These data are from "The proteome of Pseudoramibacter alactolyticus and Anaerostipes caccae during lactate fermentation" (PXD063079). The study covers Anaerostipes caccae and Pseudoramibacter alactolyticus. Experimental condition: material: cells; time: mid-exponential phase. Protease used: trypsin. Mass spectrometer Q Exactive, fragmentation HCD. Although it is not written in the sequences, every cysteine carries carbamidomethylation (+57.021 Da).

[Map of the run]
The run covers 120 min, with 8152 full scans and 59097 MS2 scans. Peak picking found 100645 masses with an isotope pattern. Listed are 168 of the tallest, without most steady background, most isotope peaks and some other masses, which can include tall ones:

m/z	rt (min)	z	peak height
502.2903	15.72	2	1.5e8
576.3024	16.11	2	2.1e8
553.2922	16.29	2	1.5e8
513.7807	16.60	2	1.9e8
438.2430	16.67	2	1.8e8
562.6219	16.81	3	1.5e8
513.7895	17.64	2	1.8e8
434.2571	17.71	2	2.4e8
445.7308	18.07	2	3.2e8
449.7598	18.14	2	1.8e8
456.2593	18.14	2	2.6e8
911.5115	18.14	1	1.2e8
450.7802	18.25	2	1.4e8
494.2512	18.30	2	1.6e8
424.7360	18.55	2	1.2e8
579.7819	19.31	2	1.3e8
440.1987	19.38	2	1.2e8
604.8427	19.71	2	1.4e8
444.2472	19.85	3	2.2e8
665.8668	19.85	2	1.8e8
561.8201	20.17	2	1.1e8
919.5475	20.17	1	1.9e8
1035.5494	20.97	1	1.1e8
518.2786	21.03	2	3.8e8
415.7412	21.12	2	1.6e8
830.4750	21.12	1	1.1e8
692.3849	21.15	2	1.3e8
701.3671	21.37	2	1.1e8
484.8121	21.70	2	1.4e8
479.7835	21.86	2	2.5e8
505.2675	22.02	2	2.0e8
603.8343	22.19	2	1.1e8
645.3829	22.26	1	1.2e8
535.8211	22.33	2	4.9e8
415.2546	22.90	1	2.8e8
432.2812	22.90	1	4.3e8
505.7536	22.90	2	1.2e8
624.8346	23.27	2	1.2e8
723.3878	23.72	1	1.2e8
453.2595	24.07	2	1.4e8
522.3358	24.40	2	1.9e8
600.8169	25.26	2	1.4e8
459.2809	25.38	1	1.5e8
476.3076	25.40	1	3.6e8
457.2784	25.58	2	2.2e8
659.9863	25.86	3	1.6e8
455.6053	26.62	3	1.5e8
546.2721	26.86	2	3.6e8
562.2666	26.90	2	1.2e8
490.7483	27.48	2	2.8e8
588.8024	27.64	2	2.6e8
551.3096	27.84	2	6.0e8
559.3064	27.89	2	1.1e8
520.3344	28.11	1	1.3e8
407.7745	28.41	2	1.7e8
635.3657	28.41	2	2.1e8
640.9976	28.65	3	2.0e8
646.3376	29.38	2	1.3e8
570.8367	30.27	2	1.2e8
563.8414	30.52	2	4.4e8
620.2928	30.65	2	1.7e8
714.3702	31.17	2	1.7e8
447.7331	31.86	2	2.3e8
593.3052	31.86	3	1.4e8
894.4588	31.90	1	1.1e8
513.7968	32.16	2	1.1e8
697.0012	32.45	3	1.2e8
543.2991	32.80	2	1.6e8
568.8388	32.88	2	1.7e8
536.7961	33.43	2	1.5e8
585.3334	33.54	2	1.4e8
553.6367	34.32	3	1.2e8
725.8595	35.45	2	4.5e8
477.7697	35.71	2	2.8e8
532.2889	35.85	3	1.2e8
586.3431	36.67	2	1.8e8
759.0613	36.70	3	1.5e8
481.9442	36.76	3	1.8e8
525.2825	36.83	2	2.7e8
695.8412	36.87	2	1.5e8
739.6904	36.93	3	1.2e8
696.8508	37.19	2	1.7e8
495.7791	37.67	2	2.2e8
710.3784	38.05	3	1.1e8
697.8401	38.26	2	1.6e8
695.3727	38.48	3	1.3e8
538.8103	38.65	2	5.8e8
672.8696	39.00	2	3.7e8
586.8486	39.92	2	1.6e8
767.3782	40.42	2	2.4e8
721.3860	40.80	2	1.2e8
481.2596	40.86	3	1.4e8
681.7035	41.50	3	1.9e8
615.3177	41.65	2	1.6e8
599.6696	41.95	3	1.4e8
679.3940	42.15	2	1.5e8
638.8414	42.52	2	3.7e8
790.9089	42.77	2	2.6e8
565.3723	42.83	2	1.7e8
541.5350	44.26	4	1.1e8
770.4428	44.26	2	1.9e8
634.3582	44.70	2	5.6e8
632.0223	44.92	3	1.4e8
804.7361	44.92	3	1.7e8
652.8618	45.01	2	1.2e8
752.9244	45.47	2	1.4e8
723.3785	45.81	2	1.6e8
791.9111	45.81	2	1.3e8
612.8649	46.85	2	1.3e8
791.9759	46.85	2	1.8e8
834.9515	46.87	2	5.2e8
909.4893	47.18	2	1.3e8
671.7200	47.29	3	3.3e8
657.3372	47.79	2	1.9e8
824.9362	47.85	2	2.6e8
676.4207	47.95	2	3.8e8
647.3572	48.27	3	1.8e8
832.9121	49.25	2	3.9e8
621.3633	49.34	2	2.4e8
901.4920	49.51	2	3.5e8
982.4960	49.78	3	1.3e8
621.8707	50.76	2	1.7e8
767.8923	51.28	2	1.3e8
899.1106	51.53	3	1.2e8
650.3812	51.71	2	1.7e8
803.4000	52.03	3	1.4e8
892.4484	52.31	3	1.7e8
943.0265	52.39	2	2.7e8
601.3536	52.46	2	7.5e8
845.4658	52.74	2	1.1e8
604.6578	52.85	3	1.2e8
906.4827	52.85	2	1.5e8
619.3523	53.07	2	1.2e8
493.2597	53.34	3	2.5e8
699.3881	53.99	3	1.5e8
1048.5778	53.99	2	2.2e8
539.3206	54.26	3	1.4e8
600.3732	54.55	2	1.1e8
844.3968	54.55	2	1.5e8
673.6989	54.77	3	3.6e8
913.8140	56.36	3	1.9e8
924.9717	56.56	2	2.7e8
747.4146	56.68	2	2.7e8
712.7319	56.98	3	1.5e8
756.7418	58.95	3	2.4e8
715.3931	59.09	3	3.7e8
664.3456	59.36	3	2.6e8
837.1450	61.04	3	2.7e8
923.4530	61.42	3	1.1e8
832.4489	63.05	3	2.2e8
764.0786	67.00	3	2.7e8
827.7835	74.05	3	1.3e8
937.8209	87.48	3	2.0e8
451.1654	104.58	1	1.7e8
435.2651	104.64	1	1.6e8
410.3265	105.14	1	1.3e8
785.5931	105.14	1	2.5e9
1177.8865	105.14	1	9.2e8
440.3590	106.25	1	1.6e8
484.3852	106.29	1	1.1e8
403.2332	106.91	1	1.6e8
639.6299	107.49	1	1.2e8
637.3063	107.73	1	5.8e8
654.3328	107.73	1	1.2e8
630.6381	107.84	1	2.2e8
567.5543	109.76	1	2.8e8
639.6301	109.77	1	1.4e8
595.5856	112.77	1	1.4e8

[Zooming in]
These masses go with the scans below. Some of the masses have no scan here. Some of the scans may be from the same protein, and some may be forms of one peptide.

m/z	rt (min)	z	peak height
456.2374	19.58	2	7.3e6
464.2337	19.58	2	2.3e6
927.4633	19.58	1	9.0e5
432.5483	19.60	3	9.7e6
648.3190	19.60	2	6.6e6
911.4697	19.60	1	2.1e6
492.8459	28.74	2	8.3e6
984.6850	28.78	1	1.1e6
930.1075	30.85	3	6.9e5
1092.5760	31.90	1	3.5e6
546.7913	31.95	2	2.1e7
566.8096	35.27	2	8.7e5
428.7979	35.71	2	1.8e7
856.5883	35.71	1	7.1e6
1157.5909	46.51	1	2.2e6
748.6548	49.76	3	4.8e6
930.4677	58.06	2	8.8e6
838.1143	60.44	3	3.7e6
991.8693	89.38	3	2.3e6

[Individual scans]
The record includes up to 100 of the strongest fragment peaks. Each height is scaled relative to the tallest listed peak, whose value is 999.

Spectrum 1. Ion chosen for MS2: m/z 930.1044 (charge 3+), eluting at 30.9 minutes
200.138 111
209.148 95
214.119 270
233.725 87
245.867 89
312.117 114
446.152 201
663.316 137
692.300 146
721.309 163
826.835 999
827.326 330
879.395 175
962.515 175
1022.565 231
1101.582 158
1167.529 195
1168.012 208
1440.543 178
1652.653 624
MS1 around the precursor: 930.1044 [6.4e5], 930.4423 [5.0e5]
Peak assignments: 663.316 -> y5 | 879.395 -> y7 +SE | 1652.653 -> y14 | 826.835 -> y14^2 | 214.119 -> b2 +VN | 1022.565 -> b9
Match: VNIKPENINIPN(+0.98)GMEEDSEKECAR picked at isotope +1
Probability correct: 0.60

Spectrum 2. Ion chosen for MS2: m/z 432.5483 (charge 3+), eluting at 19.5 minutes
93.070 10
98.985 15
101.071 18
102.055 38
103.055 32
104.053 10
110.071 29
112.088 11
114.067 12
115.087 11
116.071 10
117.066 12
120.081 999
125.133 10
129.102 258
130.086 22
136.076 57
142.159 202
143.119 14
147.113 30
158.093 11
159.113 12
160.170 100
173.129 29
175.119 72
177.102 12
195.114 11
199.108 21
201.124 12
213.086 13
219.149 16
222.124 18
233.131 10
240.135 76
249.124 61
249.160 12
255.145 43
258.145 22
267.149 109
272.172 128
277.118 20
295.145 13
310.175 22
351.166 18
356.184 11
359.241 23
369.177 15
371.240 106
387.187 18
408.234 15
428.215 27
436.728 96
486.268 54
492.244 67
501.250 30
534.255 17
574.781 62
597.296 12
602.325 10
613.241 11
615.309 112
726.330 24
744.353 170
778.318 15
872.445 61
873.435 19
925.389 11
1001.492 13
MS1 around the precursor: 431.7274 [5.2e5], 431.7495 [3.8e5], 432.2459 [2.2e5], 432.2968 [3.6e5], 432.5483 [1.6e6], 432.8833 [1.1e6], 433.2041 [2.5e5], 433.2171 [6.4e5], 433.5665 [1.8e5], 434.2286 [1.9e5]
Peak assignments: 175.119 -> y1 +R | 272.172 -> y2 +P | 371.240 -> y3 +V | 486.268 -> y4 +D | 615.309 -> y5 +E | 744.353 -> y6 +E | 872.445 -> y7 +K | 436.728 -> y7^2 | 1001.492 -> y8 +E | 501.250 -> y8^2 | 574.781 -> y9^2 +F | 295.145 -> b2 +FF | 925.389 -> b7 | 158.093 -> y1-17 | 255.145 -> y2-17 | 597.296 -> y5-18 | 428.215 -> y7-17^2 | 492.244 -> y8-18^2 | 267.149 -> a2 | 240.135 -> internal-EK-18 | 249.124 -> internal-FE-28 | 258.145 -> internal-EK | 277.118 -> internal-FE | 369.177 -> internal-EKE-18 | 387.187 -> internal-EKE | 534.255 -> internal-FEKE | 102.055 -> imm. E | 112.088 -> imm. R-17 | 120.081 -> imm. F
Match: FFEKEEDVPR
Probability correct: 0.99

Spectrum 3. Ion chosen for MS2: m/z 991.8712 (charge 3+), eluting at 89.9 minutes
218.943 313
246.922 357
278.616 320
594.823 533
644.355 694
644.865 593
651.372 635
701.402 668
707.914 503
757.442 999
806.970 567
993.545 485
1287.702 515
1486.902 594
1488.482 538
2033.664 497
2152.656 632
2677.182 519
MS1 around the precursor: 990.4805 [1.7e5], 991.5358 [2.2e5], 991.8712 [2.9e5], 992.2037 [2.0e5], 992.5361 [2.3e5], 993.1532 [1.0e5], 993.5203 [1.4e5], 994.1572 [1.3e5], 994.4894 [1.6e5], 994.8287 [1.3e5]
Peak assignments: 594.823 -> b11^2 | 1287.702 -> b12 +V | 644.355 -> b12^2 | 757.442 -> b14^2 +IL | 806.970 -> b15^2 +V
Match: VPASILQLHNDVILVADADALSEVEDLL picked at isotope +1
Probability correct: 0.60

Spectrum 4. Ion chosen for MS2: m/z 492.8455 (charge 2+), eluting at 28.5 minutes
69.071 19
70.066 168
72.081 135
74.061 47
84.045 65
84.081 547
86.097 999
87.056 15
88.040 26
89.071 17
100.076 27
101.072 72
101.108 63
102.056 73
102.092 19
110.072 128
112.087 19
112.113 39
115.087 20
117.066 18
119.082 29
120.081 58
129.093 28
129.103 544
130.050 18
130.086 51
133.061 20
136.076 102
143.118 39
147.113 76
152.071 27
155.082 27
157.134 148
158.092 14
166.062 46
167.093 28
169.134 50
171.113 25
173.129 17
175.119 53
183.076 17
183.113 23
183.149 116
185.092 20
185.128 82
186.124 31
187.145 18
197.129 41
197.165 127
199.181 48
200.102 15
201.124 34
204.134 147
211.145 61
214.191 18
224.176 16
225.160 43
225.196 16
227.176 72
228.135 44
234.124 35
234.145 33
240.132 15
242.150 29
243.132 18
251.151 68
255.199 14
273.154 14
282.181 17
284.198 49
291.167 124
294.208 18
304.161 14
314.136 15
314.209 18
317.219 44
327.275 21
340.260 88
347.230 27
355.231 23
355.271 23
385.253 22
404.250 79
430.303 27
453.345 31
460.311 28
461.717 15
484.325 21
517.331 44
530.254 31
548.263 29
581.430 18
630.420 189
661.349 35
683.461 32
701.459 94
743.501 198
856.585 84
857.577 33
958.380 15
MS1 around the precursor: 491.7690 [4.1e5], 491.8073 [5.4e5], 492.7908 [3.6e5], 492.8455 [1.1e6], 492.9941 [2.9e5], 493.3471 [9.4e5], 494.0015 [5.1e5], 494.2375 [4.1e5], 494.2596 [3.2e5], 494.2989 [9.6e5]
Peak assignments: 147.113 -> y1 +K | 204.134 -> y2 +G | 291.167 -> y3 +S | 404.250 -> y4 +I | 517.331 -> y5 +I | 630.420 -> y6 +L | 743.501 -> y7 +L | 856.585 -> y8 +I | 355.271 -> b3 +KIL | 129.103 -> y1-18 | 130.086 -> y1-17 | 186.124 -> y2-18 | 273.154 -> y3-18 | 224.176 -> b2-18 | 225.160 -> b2-17 | 101.108 -> a1 | 214.191 -> a2 | 327.275 -> a3 | 484.325 -> precursor-17^2 | 314.209 -> internal-IIS | 340.260 -> internal-ILL | 453.345 -> internal-ILLI | 84.081 -> imm. K-17 | 86.097 -> imm. L/I
Match: KILLIISGK
Probability correct: 0.99

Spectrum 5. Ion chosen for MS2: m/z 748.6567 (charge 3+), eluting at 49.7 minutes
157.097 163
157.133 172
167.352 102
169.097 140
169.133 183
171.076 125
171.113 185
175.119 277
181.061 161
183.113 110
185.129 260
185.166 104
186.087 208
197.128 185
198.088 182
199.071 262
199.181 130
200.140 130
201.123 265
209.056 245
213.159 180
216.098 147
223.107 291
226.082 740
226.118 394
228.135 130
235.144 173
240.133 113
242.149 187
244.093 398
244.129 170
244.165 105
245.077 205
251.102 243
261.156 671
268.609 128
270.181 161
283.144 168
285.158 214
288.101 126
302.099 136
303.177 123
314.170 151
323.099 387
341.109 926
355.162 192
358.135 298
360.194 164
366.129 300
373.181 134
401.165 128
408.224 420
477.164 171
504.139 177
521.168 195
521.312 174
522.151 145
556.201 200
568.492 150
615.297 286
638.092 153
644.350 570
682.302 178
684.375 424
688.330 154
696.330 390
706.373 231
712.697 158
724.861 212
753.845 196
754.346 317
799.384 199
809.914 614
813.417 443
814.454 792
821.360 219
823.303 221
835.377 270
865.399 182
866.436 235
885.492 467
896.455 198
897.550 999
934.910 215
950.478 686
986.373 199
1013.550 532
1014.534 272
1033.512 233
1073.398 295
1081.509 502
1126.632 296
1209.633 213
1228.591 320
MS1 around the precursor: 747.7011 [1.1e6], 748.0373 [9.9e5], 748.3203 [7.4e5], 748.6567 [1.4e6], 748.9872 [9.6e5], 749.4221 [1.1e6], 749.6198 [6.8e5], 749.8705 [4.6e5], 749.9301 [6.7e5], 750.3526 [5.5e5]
Peak assignments: 261.156 -> y2 +NK | 408.224 -> y3 +F | 521.312 -> y4 +L | 684.375 -> y5 +Y | 813.417 -> y6 +E | 950.478 -> y7 +H | 1081.509 -> y8 +M | 1228.591 -> y9 +F | 696.330 -> y10^2 +Y | 753.845 -> y11^2 +D | 835.377 -> y12^2 +Y | 244.093 -> b2 +EN | 244.129 -> y2-17 | 226.082 -> b2-18 | 341.109 -> b3-18 | 556.201 -> b5-18 | 216.098 -> a2 | 358.135 -> internal-NDQ | 366.129 -> internal-SYD | 754.346 -> y11^2+i
Match: ENDQSYDYFMHEYLFNK picked at isotope +1
Probability correct: 0.99

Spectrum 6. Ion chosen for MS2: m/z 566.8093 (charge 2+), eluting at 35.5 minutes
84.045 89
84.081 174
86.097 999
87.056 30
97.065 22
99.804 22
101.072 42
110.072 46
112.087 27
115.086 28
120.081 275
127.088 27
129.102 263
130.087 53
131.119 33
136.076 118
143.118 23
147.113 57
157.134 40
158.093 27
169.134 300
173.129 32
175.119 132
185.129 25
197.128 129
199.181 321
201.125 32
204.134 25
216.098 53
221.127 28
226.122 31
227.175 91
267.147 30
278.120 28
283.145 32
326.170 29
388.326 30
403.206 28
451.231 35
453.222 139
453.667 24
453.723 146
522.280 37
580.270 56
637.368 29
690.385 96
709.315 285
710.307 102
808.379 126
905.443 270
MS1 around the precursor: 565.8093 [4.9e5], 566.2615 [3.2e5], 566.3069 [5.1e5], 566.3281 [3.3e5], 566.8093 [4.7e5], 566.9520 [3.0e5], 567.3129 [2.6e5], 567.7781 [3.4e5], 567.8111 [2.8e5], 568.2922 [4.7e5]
Peak assignments: no ion series assigned
Match: none found

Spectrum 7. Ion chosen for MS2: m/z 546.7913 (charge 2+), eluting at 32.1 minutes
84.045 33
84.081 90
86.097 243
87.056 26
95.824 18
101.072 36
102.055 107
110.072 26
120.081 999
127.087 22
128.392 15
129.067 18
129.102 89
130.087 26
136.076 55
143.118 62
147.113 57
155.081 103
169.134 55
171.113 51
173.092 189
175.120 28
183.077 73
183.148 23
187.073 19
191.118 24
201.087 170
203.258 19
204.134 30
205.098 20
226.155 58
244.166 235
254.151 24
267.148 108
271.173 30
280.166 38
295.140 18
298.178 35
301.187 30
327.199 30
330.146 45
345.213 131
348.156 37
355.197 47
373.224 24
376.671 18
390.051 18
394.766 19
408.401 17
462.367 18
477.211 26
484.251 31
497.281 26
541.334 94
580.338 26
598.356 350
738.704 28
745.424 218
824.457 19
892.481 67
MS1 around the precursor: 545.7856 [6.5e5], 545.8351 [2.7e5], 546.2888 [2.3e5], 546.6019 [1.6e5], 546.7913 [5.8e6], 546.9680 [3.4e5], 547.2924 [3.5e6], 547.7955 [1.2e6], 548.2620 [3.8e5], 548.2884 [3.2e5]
Peak assignments: 147.113 -> y1 +K | 244.166 -> y2 +P | 345.213 -> y3 +T | 541.334 -> y5 +PV | 271.173 -> y5^2 | 598.356 -> y6 +G | 745.424 -> y7 +F | 201.087 -> b2 +EA | 348.156 -> b3 +F | 129.102 -> y1-18 | 130.087 -> y1-17 | 226.155 -> y2-18 | 327.199 -> y3-18 | 183.077 -> b2-18 | 330.146 -> b3-18 | 477.211 -> b4-18 | 102.055 -> a1 | 173.092 -> a2 | 127.087 -> internal-GP-28 | 155.081 -> internal-GP | 205.098 -> internal-FG | 254.151 -> internal-GPV | 280.166 -> internal-PVT-18 | 298.178 -> internal-PVT | 355.197 -> internal-GPVT | 84.045 -> imm. E-18 | 84.081 -> imm. K-17 | 120.081 -> imm. F
Match: EAFFGPVTPK
Probability correct: 0.99

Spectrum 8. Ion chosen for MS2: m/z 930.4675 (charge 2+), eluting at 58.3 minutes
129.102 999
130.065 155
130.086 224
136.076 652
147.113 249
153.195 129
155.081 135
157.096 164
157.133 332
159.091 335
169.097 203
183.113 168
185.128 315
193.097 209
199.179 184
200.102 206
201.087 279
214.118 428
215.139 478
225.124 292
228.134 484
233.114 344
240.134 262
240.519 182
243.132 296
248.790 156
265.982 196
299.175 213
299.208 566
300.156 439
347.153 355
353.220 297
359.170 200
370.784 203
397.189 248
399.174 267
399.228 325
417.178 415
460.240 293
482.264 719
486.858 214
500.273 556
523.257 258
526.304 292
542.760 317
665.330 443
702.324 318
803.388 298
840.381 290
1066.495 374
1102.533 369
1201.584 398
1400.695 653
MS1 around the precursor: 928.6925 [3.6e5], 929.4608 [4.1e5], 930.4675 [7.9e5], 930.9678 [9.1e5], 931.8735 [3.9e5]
Peak assignments: no ion series assigned
Match: no confident match

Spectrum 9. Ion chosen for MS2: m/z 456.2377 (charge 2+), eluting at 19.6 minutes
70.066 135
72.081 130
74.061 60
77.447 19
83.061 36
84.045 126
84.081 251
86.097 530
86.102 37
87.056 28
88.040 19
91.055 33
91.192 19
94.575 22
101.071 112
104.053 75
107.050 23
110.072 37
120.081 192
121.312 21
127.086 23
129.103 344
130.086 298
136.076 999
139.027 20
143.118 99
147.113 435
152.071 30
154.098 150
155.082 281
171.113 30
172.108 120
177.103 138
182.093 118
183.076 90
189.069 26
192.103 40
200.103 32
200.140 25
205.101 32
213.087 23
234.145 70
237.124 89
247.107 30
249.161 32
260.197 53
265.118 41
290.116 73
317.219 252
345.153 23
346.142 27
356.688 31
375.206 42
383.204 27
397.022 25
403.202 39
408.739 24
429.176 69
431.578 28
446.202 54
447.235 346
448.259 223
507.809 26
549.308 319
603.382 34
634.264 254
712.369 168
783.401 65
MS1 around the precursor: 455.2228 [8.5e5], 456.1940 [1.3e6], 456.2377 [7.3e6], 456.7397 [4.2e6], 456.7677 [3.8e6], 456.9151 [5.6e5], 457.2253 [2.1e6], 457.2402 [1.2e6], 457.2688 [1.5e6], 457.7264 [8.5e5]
Peak assignments: 147.113 -> y1 +K | 260.197 -> y2 +I | 317.219 -> y3 +G | 448.259 -> y4 +M | 549.308 -> y5 +T | 712.369 -> y6 +Y | 356.688 -> y6^2 | 783.401 -> y7 +A | 200.103 -> b2 +QA | 129.103 -> y1-18 | 130.086 -> y1-17 | 383.204 -> y7-18^2 | 182.093 -> b2-18 | 183.076 -> b2-17 | 345.153 -> b3-18 | 346.142 -> b3-17 | 446.202 -> b4-18 | 634.264 -> b6-18 | 101.071 -> a1 | 172.108 -> a2 | 447.235 -> precursor-18^2 | 143.118 -> internal-GI-28 | 171.113 -> internal-GI | 189.069 -> internal-MG | 237.124 -> internal-YT-28 | 247.107 -> internal-YT-18 | 265.118 -> internal-YT | 290.116 -> internal-TMG | 403.202 -> internal-TMGI | 74.061 -> imm. T | 84.045 -> imm. Q-17 | 84.081 -> imm. K-17 | 86.097 -> imm. L/I | 104.053 -> imm. M | 136.076 -> imm. Y
Match: QAYTMGIK
Probability correct: 0.99

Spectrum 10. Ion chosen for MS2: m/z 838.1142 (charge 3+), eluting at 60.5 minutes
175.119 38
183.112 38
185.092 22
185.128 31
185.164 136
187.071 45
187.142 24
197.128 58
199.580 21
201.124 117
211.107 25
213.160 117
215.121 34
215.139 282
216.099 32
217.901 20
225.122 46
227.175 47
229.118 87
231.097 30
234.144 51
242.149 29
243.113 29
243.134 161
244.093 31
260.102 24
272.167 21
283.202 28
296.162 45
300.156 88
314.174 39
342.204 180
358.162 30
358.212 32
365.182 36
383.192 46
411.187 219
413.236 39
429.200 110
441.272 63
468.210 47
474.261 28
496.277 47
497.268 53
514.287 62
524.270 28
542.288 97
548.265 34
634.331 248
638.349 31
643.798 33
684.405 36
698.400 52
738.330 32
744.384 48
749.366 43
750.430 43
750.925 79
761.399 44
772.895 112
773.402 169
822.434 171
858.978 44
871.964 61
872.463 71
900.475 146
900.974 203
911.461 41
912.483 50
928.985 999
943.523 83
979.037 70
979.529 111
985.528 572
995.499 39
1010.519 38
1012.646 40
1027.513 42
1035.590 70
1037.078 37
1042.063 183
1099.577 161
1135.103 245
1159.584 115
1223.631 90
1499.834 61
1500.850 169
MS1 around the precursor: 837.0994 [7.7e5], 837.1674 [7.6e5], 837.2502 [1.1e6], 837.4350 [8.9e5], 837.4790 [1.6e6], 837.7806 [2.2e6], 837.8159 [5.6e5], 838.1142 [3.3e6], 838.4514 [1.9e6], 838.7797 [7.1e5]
Peak assignments: no ion series assigned
Match: no reliable match

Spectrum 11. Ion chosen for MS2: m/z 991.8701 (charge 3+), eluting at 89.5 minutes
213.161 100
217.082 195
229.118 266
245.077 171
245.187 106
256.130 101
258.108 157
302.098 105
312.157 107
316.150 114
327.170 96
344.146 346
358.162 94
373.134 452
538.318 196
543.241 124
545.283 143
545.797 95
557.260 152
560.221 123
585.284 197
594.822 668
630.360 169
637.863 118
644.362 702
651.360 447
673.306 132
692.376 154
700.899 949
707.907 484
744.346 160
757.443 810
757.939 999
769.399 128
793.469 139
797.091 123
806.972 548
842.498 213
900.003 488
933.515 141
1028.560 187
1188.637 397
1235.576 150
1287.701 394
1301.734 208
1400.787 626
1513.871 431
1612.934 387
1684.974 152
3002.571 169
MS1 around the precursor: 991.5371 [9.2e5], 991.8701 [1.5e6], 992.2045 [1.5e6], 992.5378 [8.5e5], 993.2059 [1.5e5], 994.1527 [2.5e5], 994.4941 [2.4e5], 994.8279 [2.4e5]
Peak assignments: 245.187 -> y2 +LL | 1188.637 -> b11 | 594.822 -> b11^2 | 1287.701 -> b12 +V | 644.362 -> b12^2 | 1400.787 -> b13 +I | 700.899 -> b13^2 | 1513.871 -> b14 +L | 757.443 -> b14^2 | 1612.934 -> b15 +V | 806.972 -> b15^2 | 842.498 -> b16^2 +A | 900.003 -> b17^2 +D | 1028.560 -> b20^2 +ADA | 692.376 -> b13-17^2 | 213.161 -> internal-VI | 217.082 -> internal-SE | 229.118 -> internal-EV | 245.077 -> internal-ED | 256.130 -> internal-PAS | 258.108 -> internal-ADA | 302.098 -> internal-DAD | 316.150 -> internal-SEV | 344.146 -> internal-VED | 358.162 -> internal-EVE | 373.134 -> internal-ADAD | 757.939 -> b14^2+i
Match: VPASILQLHNDVILVADADALSEVEDLL picked at isotope +1
Probability correct: 0.90

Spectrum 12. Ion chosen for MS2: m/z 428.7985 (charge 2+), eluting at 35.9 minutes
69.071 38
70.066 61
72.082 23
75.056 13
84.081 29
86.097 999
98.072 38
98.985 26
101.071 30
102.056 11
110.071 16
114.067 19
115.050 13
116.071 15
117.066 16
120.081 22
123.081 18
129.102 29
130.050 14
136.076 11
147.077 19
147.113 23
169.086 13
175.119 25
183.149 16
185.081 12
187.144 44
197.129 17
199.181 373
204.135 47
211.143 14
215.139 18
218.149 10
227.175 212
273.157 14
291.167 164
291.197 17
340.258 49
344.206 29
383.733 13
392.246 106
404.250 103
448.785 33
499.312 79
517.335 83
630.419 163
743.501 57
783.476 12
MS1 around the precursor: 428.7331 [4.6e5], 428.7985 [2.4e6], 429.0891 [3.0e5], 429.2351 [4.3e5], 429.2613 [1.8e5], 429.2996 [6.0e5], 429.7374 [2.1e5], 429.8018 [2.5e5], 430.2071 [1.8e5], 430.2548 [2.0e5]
Against scan 4, this peptide measures about 128.09 Da lighter. Recurring here: scan 4's y1, y2, y3, y4, y5, y6 and y7. Shifted by that mass: that scan's b3 to 227.175 (b2 here).
Peak assignments: 147.113 -> y1 +K | 204.135 -> y2 +G | 291.167 -> y3 +S | 404.250 -> y4 +I | 517.335 -> y5 +I | 630.419 -> y6 +L | 743.501 -> y7 +L | 227.175 -> b2 +IL | 340.258 -> b3 +L | 129.102 -> y1-18 | 273.157 -> y3-18 | 199.181 -> a2 | 84.081 -> imm. K-17 | 86.097 -> imm. L/I
Match: ILLIISGK
Probability correct: 0.99

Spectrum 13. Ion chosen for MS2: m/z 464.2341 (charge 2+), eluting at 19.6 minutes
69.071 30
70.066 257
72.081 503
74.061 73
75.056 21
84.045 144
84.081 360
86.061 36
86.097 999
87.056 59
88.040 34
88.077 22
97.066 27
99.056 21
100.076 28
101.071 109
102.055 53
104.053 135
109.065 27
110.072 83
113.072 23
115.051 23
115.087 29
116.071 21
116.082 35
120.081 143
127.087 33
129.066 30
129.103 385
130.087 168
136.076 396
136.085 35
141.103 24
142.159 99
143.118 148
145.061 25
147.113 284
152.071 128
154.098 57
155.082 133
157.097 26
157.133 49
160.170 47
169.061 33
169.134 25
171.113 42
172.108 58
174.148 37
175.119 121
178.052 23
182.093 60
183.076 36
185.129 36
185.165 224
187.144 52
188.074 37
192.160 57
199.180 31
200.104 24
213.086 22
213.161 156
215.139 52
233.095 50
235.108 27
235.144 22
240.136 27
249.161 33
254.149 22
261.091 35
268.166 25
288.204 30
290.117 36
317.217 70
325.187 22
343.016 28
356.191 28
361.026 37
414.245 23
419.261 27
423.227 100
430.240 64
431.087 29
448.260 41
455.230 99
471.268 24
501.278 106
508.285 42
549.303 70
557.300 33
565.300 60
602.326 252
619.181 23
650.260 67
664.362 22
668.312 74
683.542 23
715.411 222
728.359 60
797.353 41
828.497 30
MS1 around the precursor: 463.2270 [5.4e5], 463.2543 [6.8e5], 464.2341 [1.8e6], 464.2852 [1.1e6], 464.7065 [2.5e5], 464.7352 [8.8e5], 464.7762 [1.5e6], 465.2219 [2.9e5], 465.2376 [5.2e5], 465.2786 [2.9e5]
Relative to scan 9, this peptide measures about 15.99 Da heavier. Shared peaks include that scan's b2, y1 and y3. Moved by the same mass: that scan's y5 to 565.300, y6 to 728.359.
Peak assignments: 147.113 -> y1 +K | 317.217 -> y3 +GI | 565.300 -> y5 +TM(+15.99) | 728.359 -> y6 +Y | 200.104 -> b2 +QA | 129.103 -> y1-18 | 130.087 -> y1-17 | 664.362 -> y6-64 | 182.093 -> b2-18 | 183.076 -> b2-17 | 650.260 -> b6-18 | 101.071 -> a1 | 172.108 -> a2 | 455.230 -> precursor-18^2 | 74.061 -> imm. T | 84.045 -> imm. Q-17 | 84.081 -> imm. K-17 | 86.097 -> imm. L/I | 104.053 -> imm. M | 136.076 -> imm. Y
Match: QAYTM(+15.99)GIK
Probability correct: 0.95

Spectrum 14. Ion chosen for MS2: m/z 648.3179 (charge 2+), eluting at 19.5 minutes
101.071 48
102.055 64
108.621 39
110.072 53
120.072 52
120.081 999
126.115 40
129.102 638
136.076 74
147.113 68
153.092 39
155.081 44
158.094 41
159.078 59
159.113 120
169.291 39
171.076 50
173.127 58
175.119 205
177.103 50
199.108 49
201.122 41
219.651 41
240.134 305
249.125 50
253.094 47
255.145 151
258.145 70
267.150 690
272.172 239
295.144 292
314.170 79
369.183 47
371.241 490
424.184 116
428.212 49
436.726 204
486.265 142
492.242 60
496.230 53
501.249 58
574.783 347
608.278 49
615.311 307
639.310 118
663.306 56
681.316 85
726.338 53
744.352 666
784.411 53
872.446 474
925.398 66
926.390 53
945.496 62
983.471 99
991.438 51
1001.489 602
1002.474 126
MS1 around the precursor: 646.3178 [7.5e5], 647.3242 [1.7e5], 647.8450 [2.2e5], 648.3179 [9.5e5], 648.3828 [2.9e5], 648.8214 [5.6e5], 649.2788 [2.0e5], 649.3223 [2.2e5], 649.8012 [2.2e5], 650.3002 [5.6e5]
Same neutral mass as scan 2, in a different charge state and at about the same time. Shared peaks include scan 2's y4, y5, y6, y7, y7^2, y8, y8^2 and y9^2.
Peak assignments: 175.119 -> y1 +R | 272.172 -> y2 +P | 371.241 -> y3 +V | 486.265 -> y4 +D | 615.311 -> y5 +E | 744.352 -> y6 +E | 872.446 -> y7 +K | 436.726 -> y7^2 | 1001.489 -> y8 +E | 501.249 -> y8^2 | 574.783 -> y9^2 +F | 295.144 -> b2 +FF | 424.184 -> b3 +E | 681.316 -> b5 +KE | 925.398 -> b7 +ED | 158.094 -> y1-17 | 255.145 -> y2-17 | 726.338 -> y6-18 | 428.212 -> y7-17^2 | 983.471 -> y8-18 | 492.242 -> y8-18^2 | 663.306 -> b5-18 | 267.150 -> a2 | 639.310 -> precursor-18^2 | 240.134 -> internal-EK-18 | 258.145 -> internal-EK | 102.055 -> imm. E | 120.081 -> imm. F
Match: FFEKEEDVPR
Probability correct: 0.99

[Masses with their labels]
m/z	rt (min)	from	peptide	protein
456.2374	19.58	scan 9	QAYTMGIK	nagB
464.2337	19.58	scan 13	QAYTM(+15.99)GIK	nagB
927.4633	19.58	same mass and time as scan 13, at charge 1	QAYTM(+15.99)GIK	nagB
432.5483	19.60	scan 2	FFEKEEDVPR	nagB
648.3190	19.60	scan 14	FFEKEEDVPR	nagB
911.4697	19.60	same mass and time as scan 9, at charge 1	QAYTMGIK	nagB
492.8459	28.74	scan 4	KILLIISGK	nagB
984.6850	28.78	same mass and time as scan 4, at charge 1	KILLIISGK	nagB
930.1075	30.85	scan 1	VNIKPENINIPN(+0.98)GMEEDSEKECAR picked at isotope +1 (uncertain)	nagB, if the peptide is right
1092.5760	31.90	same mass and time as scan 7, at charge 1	EAFFGPVTPK	nagB
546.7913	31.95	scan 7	EAFFGPVTPK	nagB
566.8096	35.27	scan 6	unknown	-
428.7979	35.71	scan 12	ILLIISGK	nagB
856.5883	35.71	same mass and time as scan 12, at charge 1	ILLIISGK	nagB
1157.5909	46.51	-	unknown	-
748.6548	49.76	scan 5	ENDQSYDYFMHEYLFNK picked at isotope +1	nagB
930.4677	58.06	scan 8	unknown	-
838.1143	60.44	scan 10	unknown	-
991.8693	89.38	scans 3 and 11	VPASILQLHNDVILVADADALSEVEDLL picked at isotope +1	nagB

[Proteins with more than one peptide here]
- Scans 2, 4, 5, 7, 9, 11, 12, 13 and 14: 7 peptides of Glucosamine-6-phosphate deaminase (nagB, B0MGE9, Anaerostipes caccae). These scans cover residues 92-108, 185-202, 209-217 and 225-262 of its 262 residues. Scans 1 and 3 may belong here too.